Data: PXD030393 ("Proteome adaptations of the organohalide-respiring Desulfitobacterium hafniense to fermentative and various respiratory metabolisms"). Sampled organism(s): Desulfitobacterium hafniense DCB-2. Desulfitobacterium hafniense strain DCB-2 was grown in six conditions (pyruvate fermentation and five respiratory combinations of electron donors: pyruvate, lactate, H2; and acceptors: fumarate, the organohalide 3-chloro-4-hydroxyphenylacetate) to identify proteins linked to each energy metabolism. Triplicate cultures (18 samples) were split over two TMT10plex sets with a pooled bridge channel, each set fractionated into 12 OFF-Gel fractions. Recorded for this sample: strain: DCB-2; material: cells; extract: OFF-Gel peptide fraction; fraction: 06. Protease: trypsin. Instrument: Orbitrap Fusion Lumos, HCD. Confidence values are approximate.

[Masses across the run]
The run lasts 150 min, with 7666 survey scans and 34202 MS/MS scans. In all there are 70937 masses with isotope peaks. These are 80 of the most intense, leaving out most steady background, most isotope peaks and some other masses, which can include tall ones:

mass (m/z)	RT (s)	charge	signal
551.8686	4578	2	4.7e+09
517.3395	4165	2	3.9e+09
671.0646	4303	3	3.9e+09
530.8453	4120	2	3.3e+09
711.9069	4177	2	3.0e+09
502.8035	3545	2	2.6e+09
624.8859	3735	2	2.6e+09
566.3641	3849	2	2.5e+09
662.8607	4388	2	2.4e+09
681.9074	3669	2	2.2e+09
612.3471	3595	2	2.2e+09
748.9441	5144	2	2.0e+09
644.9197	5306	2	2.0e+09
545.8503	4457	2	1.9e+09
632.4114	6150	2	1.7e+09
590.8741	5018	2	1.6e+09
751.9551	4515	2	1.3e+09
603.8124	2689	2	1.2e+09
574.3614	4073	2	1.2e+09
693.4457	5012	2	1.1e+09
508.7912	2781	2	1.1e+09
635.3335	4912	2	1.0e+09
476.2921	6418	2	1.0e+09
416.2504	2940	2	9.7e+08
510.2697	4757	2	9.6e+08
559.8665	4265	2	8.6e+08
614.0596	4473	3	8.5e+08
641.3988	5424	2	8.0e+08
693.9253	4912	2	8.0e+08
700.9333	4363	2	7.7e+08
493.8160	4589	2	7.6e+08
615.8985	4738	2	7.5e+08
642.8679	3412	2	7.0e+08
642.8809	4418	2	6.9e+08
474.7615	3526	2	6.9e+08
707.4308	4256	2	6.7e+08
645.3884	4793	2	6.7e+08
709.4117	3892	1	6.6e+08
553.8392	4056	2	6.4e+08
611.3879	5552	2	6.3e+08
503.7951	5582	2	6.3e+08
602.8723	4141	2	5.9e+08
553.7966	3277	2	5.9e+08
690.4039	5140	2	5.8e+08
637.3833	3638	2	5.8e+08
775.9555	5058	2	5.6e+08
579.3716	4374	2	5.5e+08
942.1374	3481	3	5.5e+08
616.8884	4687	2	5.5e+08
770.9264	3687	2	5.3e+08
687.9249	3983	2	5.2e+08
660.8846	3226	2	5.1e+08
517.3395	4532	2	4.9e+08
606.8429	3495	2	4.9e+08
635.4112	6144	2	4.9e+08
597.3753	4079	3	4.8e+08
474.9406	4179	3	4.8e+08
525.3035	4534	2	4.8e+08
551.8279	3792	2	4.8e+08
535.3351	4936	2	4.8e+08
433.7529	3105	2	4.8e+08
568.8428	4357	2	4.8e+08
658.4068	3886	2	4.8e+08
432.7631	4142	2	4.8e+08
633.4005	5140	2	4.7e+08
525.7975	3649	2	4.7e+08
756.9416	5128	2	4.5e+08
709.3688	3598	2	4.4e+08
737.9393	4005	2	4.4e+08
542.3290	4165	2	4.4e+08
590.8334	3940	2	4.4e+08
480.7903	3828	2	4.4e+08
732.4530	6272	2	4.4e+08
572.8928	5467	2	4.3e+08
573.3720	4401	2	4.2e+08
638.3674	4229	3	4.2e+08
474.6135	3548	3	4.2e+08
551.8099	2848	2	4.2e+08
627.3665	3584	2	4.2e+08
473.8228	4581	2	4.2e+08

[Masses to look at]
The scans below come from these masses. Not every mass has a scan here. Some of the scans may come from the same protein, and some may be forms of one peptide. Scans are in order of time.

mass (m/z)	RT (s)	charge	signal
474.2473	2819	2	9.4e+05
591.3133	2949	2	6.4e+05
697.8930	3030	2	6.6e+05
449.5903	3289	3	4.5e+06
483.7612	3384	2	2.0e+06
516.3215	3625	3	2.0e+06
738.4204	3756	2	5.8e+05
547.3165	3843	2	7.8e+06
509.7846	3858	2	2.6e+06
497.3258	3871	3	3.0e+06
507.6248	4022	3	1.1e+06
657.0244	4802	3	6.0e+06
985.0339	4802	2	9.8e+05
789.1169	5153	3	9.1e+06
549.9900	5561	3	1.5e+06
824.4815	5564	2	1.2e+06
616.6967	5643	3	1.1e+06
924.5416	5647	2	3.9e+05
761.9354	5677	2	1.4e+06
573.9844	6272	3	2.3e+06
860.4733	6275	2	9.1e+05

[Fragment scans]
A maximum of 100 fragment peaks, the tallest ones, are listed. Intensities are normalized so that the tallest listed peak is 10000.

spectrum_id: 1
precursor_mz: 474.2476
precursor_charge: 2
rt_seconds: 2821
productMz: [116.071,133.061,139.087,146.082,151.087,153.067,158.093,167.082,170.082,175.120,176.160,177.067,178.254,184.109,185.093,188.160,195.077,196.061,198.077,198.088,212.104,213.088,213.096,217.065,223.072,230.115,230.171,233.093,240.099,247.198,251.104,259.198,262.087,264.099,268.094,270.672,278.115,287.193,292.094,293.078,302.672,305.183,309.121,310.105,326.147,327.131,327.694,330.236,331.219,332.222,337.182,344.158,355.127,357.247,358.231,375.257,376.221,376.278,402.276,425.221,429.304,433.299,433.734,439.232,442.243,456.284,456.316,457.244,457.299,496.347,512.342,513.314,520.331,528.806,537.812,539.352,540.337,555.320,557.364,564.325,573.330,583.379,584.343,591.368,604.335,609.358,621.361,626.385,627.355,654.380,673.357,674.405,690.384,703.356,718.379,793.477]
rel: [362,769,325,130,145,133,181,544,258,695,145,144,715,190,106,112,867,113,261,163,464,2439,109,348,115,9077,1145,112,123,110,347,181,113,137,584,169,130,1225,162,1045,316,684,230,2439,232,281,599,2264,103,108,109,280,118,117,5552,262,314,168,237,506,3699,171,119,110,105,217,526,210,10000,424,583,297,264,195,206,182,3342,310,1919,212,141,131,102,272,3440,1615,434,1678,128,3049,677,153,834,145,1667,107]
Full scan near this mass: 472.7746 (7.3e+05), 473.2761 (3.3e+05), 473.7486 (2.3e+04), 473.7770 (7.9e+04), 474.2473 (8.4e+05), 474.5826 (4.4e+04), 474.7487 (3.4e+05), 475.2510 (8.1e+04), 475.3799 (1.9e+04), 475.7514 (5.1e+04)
Interpreted peaks: y1 (133.061), y2 (230.115), y3 (344.158), b1 (287.193), b2 (358.231), b3 (457.299), b4 (604.335), b5 (718.379), y2-H2O (212.104), y2-NH3 (213.088), y3-H2O (326.147), y3-NH3 (327.131), b4-CH4SO (540.337), b5-CH4SO (654.380), a1 (259.198), a2 (330.236), a3 (429.304), a5 (690.384), int. M(+15.99)N (262.087), tag ion (230.171)
Assignment: (+229.16)-GAVM(+15.99)NPN
How sure: 99%
Other possibilities: none found

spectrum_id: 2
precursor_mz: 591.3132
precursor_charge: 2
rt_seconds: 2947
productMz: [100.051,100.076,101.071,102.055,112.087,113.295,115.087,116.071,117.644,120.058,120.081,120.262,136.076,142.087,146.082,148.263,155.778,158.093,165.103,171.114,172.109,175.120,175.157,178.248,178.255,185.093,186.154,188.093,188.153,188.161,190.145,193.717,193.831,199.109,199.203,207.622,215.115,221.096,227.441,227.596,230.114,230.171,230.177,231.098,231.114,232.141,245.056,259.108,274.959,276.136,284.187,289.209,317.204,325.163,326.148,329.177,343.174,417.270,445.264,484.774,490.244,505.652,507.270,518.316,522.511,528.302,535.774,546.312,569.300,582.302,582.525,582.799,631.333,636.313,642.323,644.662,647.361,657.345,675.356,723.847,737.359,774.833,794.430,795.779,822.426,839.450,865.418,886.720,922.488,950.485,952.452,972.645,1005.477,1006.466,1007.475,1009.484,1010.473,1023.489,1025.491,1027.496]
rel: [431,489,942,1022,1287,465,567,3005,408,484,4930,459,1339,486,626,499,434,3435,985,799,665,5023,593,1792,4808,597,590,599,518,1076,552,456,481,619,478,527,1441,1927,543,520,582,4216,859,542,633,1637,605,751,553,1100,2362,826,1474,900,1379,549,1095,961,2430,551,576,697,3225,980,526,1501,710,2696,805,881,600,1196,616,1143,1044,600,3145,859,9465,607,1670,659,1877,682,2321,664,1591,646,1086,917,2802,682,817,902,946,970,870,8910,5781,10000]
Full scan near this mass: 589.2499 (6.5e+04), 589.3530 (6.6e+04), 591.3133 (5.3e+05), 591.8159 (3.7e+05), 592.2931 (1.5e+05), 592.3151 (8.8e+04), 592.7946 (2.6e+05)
Interpreted peaks: y1 (175.120), y2 (232.141), y4 (507.270), y5 (636.313), y6 (737.359), y7 (865.418), b1 (317.204), b2 (445.264), b3 (546.312), b4 (675.356), b5 (822.426), b6 (950.485), y1-NH3 (158.093), y2-NH3 (215.115), y3-NH3 (343.174), y4-NH3 (490.244), b3-H2O (528.302), b4-H2O (657.345), a1 (289.209), a2 (417.270), a3 (518.316), a4 (647.361), a5 (794.430), a6 (922.488), prec-H2O(2+) (582.302), prec-NH3(2+) (582.799), imm(Q) (101.071), imm(E) (102.055), imm(R-NH3) (112.087), imm(F) (120.081), tag ion (230.171)
Assignment: (+229.16)-SQTEFQGR
How sure: 99%
Other possibilities: none found

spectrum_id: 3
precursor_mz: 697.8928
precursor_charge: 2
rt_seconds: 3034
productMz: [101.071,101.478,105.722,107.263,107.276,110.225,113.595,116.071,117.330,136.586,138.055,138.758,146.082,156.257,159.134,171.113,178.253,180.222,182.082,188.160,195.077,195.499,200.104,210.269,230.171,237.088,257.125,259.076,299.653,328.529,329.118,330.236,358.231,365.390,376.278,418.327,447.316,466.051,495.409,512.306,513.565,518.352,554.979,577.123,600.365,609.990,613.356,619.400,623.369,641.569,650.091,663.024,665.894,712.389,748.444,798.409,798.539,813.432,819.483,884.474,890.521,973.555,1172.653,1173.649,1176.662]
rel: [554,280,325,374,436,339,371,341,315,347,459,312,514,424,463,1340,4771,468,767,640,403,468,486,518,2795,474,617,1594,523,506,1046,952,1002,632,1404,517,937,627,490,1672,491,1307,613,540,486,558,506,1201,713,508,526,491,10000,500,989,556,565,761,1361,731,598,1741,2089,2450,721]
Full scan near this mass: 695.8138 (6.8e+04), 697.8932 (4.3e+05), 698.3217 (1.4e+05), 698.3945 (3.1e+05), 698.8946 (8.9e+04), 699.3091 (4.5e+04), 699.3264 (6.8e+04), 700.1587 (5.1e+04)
Interpreted peaks: y1 (376.278), y2 (447.316), y3 (518.352), y4 (619.400), y5 (748.444), y6 (819.483), y7 (890.521), b1 (358.231), y8-CH4SO (973.555), b3-CH4SO (512.306), b5-CH4SO (712.389), b6-CH4SO (813.432), b7-CH4SO (884.474), a1 (330.236), prec-CH4SO(2+) (665.894), imm(Q) (101.071), tag ion (230.171)
Assignment: (+229.16)-QM(+15.99)AAETAAK(+229.16)
How sure: 99%
Other possibilities: none found

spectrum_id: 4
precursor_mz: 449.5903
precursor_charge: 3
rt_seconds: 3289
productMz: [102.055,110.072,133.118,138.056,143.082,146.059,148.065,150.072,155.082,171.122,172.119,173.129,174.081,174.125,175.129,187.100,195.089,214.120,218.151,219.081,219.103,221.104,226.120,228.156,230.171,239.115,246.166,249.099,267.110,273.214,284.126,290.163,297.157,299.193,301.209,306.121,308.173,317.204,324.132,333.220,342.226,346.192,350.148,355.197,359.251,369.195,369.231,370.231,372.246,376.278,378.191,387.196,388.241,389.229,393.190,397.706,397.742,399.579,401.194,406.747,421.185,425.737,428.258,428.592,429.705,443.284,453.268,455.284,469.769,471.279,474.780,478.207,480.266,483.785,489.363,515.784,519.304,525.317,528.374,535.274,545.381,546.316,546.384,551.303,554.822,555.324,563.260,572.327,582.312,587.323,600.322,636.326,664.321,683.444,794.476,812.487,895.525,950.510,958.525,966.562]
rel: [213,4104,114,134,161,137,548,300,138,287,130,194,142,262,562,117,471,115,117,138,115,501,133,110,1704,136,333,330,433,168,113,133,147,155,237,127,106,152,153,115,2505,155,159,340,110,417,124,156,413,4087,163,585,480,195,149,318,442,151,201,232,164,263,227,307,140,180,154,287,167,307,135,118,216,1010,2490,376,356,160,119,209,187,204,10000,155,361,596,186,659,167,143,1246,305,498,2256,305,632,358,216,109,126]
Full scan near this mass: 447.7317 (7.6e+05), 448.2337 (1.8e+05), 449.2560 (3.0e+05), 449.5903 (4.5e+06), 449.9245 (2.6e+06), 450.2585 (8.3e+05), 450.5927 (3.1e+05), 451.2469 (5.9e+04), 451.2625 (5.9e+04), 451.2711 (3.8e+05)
Interpreted peaks: y1 (376.278), y2 (489.363), y3 (546.384), y4 (683.444), y4(2+) (342.226), y5 (812.487), y5(2+) (406.747), b1 (301.209), b2 (372.246), b3 (535.274), b4 (664.321), b5(2+) (401.194), b6(2+) (429.705), y1-NH3 (359.251), y3-H2O (528.374), y5-H2O (794.476), y5-H2O(2+) (397.742), a1 (273.214), a4 (636.326), int. HG (195.089), int. EH-CO (239.115), int. EH-H2O (249.099), int. EH (267.110), int. EHG-H2O (306.121), int. HGL (308.173), int. EHG (324.132), imm(E) (102.055), imm(H) (110.072), tag ion (230.171)
Assignment: (+229.16)-AAM(+31.99)EHGLK(+229.16)
How sure: 90%
Other possibilities: none found

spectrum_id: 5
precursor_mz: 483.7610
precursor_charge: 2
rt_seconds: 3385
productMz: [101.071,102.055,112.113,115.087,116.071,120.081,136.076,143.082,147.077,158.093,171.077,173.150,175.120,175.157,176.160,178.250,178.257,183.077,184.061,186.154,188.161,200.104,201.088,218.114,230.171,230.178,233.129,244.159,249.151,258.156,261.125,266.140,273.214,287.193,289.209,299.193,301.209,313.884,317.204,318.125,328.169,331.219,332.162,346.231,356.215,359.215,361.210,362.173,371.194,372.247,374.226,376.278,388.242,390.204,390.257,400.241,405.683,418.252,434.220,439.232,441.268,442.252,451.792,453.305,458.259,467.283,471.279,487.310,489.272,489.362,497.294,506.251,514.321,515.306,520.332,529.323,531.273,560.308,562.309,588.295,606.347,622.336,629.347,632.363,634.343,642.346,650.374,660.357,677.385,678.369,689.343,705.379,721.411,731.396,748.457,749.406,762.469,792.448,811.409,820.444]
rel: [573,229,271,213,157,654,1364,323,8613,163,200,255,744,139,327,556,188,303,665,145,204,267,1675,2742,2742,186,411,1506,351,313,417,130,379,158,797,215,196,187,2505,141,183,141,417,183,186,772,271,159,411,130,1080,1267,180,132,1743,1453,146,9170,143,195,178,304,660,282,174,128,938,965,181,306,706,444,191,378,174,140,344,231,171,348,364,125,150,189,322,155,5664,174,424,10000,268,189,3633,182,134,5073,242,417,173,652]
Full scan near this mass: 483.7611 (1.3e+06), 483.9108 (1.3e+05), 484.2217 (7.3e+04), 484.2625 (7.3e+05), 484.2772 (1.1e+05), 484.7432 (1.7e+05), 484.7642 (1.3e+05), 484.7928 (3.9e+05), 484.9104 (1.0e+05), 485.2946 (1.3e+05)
Interpreted peaks: y1 (147.077), y2 (218.114), b1 (317.204), b2 (418.252), b3 (515.306), b4 (678.369), b5 (749.406), b6 (820.444), y2-H2O (200.104), y2-NH3 (201.088), b2-H2O (400.241), b3-H2O (497.294), b4-H2O (660.357), b5-H2O (731.396), a1 (289.209), a2 (390.257), a3 (487.310), a4 (650.374), a5 (721.411), a6 (792.448), int. AA-CO (115.087), int. AA (143.082), int. PY-CO (233.129), int. PY (261.125), int. PYA (332.162), int. TPY (362.173), imm(Q) (101.071), imm(Y) (136.076), tag ion (230.171)
Assignment: (+229.16)-STPYAAQ
How sure: 98%
Other possibilities: none found

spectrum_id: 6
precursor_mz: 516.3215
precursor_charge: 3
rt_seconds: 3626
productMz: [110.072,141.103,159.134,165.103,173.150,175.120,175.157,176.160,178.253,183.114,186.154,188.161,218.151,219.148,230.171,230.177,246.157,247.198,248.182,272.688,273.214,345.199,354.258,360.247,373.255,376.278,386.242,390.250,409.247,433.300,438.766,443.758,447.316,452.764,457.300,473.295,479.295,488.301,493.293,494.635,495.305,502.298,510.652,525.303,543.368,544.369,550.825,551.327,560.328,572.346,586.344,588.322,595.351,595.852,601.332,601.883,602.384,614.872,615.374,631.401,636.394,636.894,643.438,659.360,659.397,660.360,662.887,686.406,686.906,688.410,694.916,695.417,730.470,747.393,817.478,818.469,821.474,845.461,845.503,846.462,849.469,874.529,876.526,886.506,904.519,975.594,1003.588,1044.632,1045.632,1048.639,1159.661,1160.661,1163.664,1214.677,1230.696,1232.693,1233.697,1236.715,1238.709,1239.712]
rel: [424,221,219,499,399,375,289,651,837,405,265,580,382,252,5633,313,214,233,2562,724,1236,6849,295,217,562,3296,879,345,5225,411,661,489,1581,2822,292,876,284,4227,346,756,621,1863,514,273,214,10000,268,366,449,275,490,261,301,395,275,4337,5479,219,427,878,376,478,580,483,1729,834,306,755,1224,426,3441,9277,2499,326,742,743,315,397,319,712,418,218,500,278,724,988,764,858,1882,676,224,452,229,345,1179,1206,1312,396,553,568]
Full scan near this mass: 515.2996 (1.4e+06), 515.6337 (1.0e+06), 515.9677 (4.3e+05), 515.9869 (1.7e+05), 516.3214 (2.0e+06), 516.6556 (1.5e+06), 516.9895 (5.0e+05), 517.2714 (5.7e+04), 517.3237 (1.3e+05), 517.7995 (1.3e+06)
Interpreted peaks: y1 (376.278), y2 (447.316), y3 (544.369), y3(2+) (272.688), y4 (643.438), y5 (730.470), y6 (845.503), y7(2+) (601.883), b1 (345.199), b3(2+) (409.247), b4 (904.519), b4(2+) (452.764), b5 (1003.588), b5(2+) (502.298), b6(2+) (550.825), b7(2+) (586.344), b4-H2O (886.506), b4-H2O(2+) (443.758), b5-H2O(2+) (493.293), a4 (876.526), a5 (975.594), int. K(+229.16)DS (560.328), int. K(+229.16)DSV (659.397), tag ion (230.171), b6(2+)+i (551.327), y7(2+)+i (602.384)
Assignment: (+229.16)-N(+0.98)K(+229.16)DSVPAK(+229.16)
How sure: 99%
Other possibilities: none found

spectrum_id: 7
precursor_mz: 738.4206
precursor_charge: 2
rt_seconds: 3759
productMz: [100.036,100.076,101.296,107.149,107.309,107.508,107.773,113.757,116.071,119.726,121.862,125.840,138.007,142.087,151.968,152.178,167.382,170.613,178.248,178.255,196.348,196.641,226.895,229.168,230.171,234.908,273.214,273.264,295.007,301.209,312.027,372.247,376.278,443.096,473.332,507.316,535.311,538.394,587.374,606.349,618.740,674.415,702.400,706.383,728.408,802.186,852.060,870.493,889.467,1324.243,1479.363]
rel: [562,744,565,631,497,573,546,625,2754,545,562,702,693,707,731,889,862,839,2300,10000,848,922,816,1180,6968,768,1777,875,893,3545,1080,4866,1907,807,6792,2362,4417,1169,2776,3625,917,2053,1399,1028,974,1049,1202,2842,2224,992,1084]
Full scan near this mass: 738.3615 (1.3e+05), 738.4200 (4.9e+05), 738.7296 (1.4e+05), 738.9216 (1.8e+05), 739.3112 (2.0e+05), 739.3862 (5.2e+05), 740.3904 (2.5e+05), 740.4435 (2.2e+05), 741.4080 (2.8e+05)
Interpreted peaks: y1 (376.278), y2 (473.332), y3 (587.374), y4 (702.400), y6 (870.493), b1 (301.209), b2 (372.247), b3 (535.311), b4 (606.349), b7 (889.467), a1 (273.214), a3 (507.316), tag ion (230.171)
Assignment: (+229.16)-AAYAPADNPK(+229.16)
How sure: 99%
Other possibilities: none found

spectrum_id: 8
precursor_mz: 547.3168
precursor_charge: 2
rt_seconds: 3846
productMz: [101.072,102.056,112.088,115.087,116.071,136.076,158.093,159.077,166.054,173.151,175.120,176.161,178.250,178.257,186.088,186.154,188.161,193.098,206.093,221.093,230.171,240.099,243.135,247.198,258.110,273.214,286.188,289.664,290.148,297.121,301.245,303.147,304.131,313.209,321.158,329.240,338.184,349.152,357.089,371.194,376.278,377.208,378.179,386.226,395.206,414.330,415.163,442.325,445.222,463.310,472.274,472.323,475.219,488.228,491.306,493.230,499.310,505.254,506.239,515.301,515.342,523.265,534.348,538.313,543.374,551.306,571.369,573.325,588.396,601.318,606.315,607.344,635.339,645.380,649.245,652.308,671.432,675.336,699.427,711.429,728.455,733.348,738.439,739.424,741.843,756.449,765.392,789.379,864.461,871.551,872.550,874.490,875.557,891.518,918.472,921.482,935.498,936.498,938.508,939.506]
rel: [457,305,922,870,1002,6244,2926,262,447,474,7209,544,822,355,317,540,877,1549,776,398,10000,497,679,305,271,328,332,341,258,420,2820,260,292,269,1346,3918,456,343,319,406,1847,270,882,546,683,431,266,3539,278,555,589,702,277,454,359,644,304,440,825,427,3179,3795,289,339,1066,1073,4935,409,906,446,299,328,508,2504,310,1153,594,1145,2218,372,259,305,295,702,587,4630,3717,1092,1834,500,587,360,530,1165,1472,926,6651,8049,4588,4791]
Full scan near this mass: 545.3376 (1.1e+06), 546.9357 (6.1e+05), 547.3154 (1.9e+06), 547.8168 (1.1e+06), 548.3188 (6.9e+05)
Interpreted peaks: y1 (175.120), y2 (338.184), y3 (395.206), y4 (523.265), y5 (652.308), y6 (765.392), b1 (329.240), b2 (442.325), b3 (571.369), b4 (699.427), b5 (756.449), y1-NH3 (158.093), y2-NH3 (321.158), y3-NH3 (378.179), y4-H2O (505.254), y4-NH3 (506.239), b5-H2O (738.439), b5-NH3 (739.424), a1 (301.245), a2 (414.330), a3 (543.374), a4 (671.432), a5 (728.455), prec-H2O(2+) (538.313), int. QG (186.088), int. GY-CO (193.098), int. GY (221.093), int. EQ-H2O (240.099), int. LE (243.135), int. EQ (258.110), int. QGY (349.152), int. LEQ (371.194), imm(Q) (101.072), imm(E) (102.056), imm(R-NH3) (112.088), imm(Y) (136.076), tag ion (230.171)
Assignment: (+229.16)-VLEQGYR
How sure: 99%
Other possibilities: none found

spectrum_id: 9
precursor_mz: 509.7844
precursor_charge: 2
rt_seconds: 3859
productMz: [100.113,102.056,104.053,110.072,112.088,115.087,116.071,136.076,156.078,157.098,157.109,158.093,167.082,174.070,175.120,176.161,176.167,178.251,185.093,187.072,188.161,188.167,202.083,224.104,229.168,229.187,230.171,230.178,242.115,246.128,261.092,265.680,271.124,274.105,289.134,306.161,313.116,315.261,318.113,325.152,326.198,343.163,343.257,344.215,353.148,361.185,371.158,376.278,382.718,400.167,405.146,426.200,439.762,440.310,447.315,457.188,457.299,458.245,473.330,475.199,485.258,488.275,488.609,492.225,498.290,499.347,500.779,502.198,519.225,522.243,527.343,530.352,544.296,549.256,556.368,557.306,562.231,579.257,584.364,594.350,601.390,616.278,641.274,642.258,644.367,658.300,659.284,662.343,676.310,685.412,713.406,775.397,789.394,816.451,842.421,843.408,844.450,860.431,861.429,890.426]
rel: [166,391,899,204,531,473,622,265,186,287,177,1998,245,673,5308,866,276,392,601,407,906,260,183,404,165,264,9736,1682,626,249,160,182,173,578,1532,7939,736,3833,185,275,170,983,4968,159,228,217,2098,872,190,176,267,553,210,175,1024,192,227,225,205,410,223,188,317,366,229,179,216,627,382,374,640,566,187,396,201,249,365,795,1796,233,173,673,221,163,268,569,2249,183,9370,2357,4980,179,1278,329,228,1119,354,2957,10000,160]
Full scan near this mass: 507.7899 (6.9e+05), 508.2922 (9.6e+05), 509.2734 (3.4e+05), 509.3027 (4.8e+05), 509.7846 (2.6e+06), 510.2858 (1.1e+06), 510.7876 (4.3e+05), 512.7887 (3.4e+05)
Interpreted peaks: y1 (175.120), y2 (306.161), y4 (492.225), y5 (579.257), y6 (676.310), b1 (343.257), b2 (440.310), b3 (527.343), b4 (584.364), b5 (713.406), b6 (844.450), y1-H2O (157.109), y1-NH3 (158.093), y2-NH3 (289.134), y4-NH3 (475.199), y5-NH3 (562.231), y6-H2O (658.300), y6-NH3 (659.284), a1 (315.261), a3 (499.347), a4 (556.368), a5 (685.412), a6 (816.451), prec-H2O(2+) (500.779), int. PS-CO (157.098), int. PS-H2O (167.082), int. PS (185.093), int. GE (187.072), int. PSG-H2O (224.104), int. PSG (242.115), int. EM (261.092), int. SGE (274.105), int. GEM (318.113), int. PSGE (371.158), int. SGEM (405.146), int. PSGEM (502.198), imm(E) (102.056), imm(M) (104.053), imm(R-NH3) (112.088), tag ion (230.171)
Assignment: (+229.16)-LPSGEMR
How sure: 99%
Other possibilities: none found

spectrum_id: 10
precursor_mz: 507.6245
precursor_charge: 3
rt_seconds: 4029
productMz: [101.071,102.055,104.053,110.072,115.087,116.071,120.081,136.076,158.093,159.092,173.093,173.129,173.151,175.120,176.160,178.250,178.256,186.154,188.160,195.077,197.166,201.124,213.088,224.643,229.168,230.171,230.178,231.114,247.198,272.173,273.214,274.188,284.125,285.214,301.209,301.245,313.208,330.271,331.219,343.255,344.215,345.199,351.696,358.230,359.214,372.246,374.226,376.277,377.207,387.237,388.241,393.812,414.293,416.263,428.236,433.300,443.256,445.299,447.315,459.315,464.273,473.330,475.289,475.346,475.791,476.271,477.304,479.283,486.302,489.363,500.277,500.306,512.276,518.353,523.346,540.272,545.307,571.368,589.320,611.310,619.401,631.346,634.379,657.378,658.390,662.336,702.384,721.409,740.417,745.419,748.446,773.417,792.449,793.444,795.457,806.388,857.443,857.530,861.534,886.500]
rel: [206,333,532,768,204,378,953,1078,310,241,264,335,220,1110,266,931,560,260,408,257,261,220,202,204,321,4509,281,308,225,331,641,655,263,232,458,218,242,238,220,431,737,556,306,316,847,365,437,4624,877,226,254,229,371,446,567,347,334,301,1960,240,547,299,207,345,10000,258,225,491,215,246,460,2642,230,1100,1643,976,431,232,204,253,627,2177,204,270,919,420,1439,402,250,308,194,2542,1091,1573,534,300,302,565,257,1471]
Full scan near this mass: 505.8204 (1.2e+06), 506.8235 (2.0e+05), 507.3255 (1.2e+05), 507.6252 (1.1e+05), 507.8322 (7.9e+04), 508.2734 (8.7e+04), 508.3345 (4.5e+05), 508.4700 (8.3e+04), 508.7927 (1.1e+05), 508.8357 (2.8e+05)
Compared with scan 3, the neutral mass is about 126.08 Da heavier. Recurring here: scan 3's y1, y2, y3, y4 and y5.
Interpreted peaks: y1 (376.277), y2 (447.315), y3 (518.353), y4 (619.401), y5 (748.446), b1 (301.209), b2 (372.246), b3 (500.306), b4 (631.346), b5 (702.384), b6 (773.417), a1 (273.214), imm(Q) (101.071), imm(E) (102.055), imm(M) (104.053), tag ion (230.171)
Assignment: (+229.16)-AAQMAAETAAK(+229.16)
How sure: 99%
Other possibilities: none found

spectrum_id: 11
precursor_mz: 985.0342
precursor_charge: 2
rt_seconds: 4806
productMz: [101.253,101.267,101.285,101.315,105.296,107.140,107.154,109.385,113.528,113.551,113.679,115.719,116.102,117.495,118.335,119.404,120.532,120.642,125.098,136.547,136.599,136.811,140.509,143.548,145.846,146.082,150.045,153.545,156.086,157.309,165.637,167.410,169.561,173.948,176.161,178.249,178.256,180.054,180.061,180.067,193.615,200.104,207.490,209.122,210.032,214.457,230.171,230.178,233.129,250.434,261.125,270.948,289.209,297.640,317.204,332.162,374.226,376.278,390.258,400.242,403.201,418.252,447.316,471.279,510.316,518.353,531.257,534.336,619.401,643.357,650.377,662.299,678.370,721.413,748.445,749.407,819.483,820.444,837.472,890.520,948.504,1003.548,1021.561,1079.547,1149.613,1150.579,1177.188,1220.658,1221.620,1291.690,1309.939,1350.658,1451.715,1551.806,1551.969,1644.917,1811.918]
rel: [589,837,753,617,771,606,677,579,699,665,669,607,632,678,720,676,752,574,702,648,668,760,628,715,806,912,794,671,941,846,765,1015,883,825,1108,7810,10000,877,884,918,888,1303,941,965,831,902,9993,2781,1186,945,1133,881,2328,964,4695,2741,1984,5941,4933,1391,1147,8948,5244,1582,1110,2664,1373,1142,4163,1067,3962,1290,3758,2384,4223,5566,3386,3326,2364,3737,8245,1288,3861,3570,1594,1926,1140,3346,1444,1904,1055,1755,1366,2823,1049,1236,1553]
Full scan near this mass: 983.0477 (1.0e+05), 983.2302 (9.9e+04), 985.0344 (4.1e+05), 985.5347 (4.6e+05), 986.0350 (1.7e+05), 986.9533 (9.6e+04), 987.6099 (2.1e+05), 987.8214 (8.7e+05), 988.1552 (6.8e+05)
Against scan 10, this peptide measures about 448.20 Da heavier. The peaks in common include that scan's y1, y2, y3, y4 and y5. Shifted by that mass: that scan's b1 to 749.407 (b5 here), b2 to 820.444 (b6 here), b3 to 948.504 (b7 here), b4 to 1079.547 (b8 here), b5 to 1150.579 (b9 here).
Interpreted peaks: y1 (376.278), y2 (447.316), y3 (518.353), y4 (619.401), y5 (748.445), y6 (819.483), y7 (890.520), y8 (1021.561), y9 (1149.613), y10 (1220.658), y11 (1291.690), y13 (1551.806), b1 (317.204), b2 (418.252), b4 (678.370), b5 (749.407), b6 (820.444), b7 (948.504), b8 (1079.547), b9 (1150.579), b10 (1221.620), b11 (1350.658), b12 (1451.715), y8-H2O (1003.548), b2-H2O (400.242), a1 (289.209), a2 (390.258), a4 (650.377), a5 (721.413), int. AQ (200.104), int. PY-CO (233.129), int. PY (261.125), int. PYA (332.162), int. PYAA (403.201), int. PYAAQ (531.257), int. PYAAQM (662.299), tag ion (230.171)
Assignment: (+229.16)-STPYAAQMAAETAAK(+229.16)
How sure: 99%
Other possibilities: none found

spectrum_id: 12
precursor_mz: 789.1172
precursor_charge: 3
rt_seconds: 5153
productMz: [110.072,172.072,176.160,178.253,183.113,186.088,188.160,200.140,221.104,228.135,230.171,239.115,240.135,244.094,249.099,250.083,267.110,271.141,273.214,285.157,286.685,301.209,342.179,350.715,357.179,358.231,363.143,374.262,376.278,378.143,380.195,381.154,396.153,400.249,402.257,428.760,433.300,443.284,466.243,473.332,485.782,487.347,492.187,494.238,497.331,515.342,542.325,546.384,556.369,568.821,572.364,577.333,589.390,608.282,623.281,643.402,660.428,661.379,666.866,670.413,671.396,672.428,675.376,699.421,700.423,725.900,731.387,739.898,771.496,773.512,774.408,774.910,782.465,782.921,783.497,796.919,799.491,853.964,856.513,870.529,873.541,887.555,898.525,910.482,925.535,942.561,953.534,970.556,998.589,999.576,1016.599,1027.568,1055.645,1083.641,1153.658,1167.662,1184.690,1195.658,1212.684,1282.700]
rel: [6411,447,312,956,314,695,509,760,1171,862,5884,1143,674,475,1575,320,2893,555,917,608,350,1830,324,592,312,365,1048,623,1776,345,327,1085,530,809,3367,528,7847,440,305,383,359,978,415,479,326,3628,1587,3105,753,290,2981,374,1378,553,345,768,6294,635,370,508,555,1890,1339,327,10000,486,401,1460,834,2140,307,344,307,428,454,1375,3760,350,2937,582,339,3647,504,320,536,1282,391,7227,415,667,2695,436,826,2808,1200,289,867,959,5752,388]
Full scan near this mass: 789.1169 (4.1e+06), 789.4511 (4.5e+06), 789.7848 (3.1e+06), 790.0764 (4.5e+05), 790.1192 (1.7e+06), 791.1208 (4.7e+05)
Interpreted peaks: y1 (376.278), y2 (433.300), y3 (546.384), y4 (660.428), y5 (773.512), y6 (887.555), y7 (1016.599), y8 (1153.658), y8(2+) (577.333), y9 (1282.700), b1 (301.209), b2 (402.257), b3 (515.342), b4 (572.364), b5 (700.423), b6 (799.491), b7 (856.513), b8 (970.556), b9 (1083.641), b10 (1212.684), b11(2+) (675.376), b12(2+) (739.898), b13(2+) (796.919), b15(2+) (910.482), y4-NH3 (643.402), y6-NH3 (870.529), y7-H2O (998.589), y7-NH3 (999.576), y8-NH3(2+) (568.821), b3-H2O (497.331), b6-NH3 (782.465), b8-NH3 (953.534), b10-NH3 (1195.658), b11-NH3(2+) (666.866), b12-NH3(2+) (731.387), a1 (273.214), a2 (374.262), a3 (487.347), a5 (672.428), a6 (771.496), a8 (942.561), a9 (1055.645), a10 (1184.690), int. GN (172.072), int. GQ (186.088), int. QV-CO (200.140), int. QV (228.135), int. EH-CO (239.115), int. EN (244.094), int. EH-H2O (249.099), int. EH (267.110), int. VGN (271.141), int. GQV (285.157), int. NIN (342.179), int. NLE (357.179), int. HEN-H2O (363.143), int. EHE-H2O (378.143), int. LEH (380.195), int. HEN (381.154), int. EHE (396.153), int. NLEH (494.238), imm(H) (110.072), tag ion (230.171)
Assignment: (+229.16)-ATIGQVGNLEHENINIGK(+229.16)
How sure: 99%
Other possibilities: none found

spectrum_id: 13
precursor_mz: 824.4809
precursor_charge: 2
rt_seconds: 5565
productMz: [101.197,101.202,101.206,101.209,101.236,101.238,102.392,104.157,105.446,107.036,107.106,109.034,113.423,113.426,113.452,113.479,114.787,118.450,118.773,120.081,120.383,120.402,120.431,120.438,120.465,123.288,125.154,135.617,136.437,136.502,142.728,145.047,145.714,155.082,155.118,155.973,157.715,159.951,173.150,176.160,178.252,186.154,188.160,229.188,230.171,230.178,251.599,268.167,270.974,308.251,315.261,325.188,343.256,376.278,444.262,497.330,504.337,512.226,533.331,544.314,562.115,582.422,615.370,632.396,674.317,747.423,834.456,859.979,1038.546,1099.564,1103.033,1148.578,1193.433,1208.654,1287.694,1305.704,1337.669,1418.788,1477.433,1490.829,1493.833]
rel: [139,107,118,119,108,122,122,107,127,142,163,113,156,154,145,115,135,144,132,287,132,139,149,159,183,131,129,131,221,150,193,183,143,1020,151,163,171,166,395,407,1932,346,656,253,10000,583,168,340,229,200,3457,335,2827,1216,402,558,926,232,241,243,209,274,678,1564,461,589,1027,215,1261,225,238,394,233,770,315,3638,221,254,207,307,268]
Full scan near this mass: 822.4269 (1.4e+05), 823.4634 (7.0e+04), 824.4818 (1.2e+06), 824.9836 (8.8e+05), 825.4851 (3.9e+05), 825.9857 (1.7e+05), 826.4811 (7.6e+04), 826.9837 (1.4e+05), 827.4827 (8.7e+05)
Interpreted peaks: y1 (376.278), y2 (504.337), y3 (632.396), y4 (747.423), y5 (834.456), y7 (1038.546), y9 (1208.654), y10 (1305.704), b1 (343.256), b3 (497.330), y3-NH3 (615.370), y10-H2O (1287.694), a1 (315.261), int. PG (155.082), int. PGI (268.167), int. PGIG (325.188), imm(F) (120.081), tag ion (230.171)
Assignment: (+229.16)-LPGIGFSDQQK(+229.16)
How sure: 99%
Other possibilities: none found

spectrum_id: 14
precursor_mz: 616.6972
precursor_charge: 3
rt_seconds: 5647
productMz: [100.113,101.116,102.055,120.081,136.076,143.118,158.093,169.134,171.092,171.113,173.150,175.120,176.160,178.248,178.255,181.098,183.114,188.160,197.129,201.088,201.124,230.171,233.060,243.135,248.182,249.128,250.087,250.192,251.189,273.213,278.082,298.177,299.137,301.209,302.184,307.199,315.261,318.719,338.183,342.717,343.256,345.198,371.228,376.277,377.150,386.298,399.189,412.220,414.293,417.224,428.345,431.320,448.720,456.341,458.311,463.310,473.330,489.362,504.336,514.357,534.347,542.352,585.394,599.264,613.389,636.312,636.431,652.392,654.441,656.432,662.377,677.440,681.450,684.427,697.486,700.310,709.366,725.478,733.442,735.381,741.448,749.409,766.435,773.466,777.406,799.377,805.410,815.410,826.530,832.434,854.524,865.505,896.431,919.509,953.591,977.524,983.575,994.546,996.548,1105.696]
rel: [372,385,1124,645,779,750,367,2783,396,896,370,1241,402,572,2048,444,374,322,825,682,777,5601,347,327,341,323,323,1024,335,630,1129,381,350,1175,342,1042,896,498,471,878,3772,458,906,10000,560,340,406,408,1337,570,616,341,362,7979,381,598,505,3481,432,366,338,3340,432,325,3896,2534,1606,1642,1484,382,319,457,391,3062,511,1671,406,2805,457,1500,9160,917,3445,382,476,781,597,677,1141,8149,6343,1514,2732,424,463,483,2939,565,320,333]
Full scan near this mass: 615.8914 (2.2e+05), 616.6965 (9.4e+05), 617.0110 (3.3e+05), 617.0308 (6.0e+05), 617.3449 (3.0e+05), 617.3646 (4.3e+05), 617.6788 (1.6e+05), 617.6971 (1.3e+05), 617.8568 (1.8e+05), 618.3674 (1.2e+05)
Interpreted peaks: y1 (376.277), y2 (489.362), y3 (652.392), y4 (766.435), y5 (865.505), y6 (994.546), b1 (301.209), b2 (414.293), b3 (542.352), b4 (613.389), b5 (684.427), b6 (741.448), b8 (983.575), y4-NH3 (749.409), y6-NH3 (977.524), a1 (273.213), a2 (386.298), a3 (514.357), a4 (585.394), a5 (656.432), int. GL-CO (143.118), int. GL (171.113), int. LE (243.135), int. NM(+31.99)-CO (250.087), int. NM(+31.99) (278.082), int. VNM(+31.99) (377.150), imm(E) (102.055), tag ion (230.171)
Assignment: (+229.16)-ALQAAGLEVNM(+31.99)IK(+229.16)
How sure: 90%
Other possibilities: none found

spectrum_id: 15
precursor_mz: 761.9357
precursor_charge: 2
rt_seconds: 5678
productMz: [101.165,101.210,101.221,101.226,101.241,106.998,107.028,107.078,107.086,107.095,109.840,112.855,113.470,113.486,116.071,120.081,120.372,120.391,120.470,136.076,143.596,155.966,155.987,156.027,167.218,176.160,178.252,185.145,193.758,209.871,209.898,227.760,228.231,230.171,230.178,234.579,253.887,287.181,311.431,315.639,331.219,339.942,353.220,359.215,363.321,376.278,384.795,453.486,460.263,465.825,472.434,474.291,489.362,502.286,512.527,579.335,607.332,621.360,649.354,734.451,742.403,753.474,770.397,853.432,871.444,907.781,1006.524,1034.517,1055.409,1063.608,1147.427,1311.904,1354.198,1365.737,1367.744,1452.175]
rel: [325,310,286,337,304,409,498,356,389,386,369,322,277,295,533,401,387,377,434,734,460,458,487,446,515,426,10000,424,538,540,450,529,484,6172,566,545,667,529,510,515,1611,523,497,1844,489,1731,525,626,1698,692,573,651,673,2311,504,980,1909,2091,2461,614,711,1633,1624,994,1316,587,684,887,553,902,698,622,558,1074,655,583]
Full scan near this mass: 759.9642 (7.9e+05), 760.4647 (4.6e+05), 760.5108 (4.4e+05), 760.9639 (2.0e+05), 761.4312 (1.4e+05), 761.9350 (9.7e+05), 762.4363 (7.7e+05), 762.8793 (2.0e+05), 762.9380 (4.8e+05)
Interpreted peaks: y1 (376.278), y2 (489.362), y4 (753.474), y6 (1063.608), b1 (359.215), b2 (460.263), b3 (607.332), b4 (770.397), b5 (871.444), b6 (1034.517), b5-H2O (853.432), a1 (331.219), a3 (579.335), a4 (742.403), imm(F) (120.081), imm(Y) (136.076), tag ion (230.171)
Assignment: (+229.16)-ETFYTYLK(+229.16)
How sure: 99%
Other possibilities: none found

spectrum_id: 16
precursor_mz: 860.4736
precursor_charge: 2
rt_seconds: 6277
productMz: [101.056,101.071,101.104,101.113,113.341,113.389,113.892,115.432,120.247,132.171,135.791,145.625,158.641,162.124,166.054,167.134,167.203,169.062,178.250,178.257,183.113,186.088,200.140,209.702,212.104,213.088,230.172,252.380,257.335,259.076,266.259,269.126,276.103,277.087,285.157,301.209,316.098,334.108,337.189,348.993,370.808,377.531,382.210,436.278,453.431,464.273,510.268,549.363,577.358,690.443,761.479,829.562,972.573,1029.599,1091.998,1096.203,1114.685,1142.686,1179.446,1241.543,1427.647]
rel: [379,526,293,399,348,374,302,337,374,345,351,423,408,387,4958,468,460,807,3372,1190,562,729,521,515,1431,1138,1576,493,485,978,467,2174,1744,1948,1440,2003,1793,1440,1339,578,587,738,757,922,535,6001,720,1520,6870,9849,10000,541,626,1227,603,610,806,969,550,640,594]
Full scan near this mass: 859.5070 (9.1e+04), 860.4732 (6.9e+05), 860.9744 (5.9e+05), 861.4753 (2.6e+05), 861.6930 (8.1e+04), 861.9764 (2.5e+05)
Interpreted peaks: y1 (166.054), b1 (301.209), b2 (464.273), b3 (577.358), b4 (690.443), b5 (761.479), b7 (972.573), b8 (1029.599), b9 (1142.686), y2-H2O (276.103), y2-NH3 (277.087), y3-NH3 (334.108), a2 (436.278), a3 (549.363), a9 (1114.685), int. GQ (186.088), int. PN (212.104), int. PNG (269.126), int. NGL (285.157), int. PNGL (382.210), int. PNGLQ (510.268), imm(Q) (101.071), tag ion (230.172)
Assignment: (+229.16)-AYILAPNGLQVGQM(+15.99)
How sure: 99%
Other possibilities: none found

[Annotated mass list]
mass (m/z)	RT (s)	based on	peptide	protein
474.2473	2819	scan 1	(+229.16)-GAVM(+15.99)NPN	rplB
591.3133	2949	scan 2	(+229.16)-SQTEFQGR	short-chain-enoyl-CoA hydratase (B8FXG0)
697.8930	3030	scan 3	(+229.16)-QM(+15.99)AAETAAK(+229.16)	rpsK
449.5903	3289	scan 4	(+229.16)-AAM(+31.99)EHGLK(+229.16)	rpsK
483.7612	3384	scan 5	(+229.16)-STPYAAQ	rpsK
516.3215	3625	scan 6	(+229.16)-N(+0.98)K(+229.16)DSVPAK(+229.16)	rplB
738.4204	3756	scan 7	(+229.16)-AAYAPADNPK(+229.16)	Peptidoglycan glycosyltransferase (B8FX76)
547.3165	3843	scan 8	(+229.16)-VLEQGYR	leuB
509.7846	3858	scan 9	(+229.16)-LPSGEMR	rplB
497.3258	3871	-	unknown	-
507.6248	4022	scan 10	(+229.16)-AAQMAAETAAK(+229.16)	rpsK
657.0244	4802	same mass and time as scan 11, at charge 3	(+229.16)-STPYAAQMAAETAAK(+229.16)	rpsK
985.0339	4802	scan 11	(+229.16)-STPYAAQMAAETAAK(+229.16)	rpsK
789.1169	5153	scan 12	(+229.16)-ATIGQVGNLEHENINIGK(+229.16)	rplB
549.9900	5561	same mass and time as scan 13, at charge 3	(+229.16)-LPGIGFSDQQK(+229.16)	Peptidoglycan glycosyltransferase (B8FX76)
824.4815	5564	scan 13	(+229.16)-LPGIGFSDQQK(+229.16)	Peptidoglycan glycosyltransferase (B8FX76)
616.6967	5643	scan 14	(+229.16)-ALQAAGLEVNM(+31.99)IK(+229.16)	rpsK
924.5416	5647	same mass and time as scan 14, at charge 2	(+229.16)-ALQAAGLEVNM(+31.99)IK(+229.16)	rpsK
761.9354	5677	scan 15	(+229.16)-ETFYTYLK(+229.16)	Peptidoglycan glycosyltransferase (B8FX76)
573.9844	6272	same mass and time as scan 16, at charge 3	(+229.16)-AYILAPNGLQVGQM(+15.99)	rplB
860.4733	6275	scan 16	(+229.16)-AYILAPNGLQVGQM(+15.99)	rplB

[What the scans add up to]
- Scans 1, 6, 9, 12 and 16: 5 peptides of Large ribosomal subunit protein uL2 (rplB, B8G1W9). These scans cover residues 70-77, 102-115, 176-182, 190-207 and 222-228 of its 276 residues.
- Scans 3, 4, 5, 10, 11 and 14: 6 peptides of Small ribosomal subunit protein uS11 (rpsK, B8G1Z2). These scans cover residues 58-80 and 99-111 of its 129 residues.
- Scans 7, 13 and 15: 3 peptides of Peptidoglycan glycosyltransferase (Dhaf_2771, B8FX76). These scans cover residues 144-154, 363-370 and 516-525 of its 672 residues.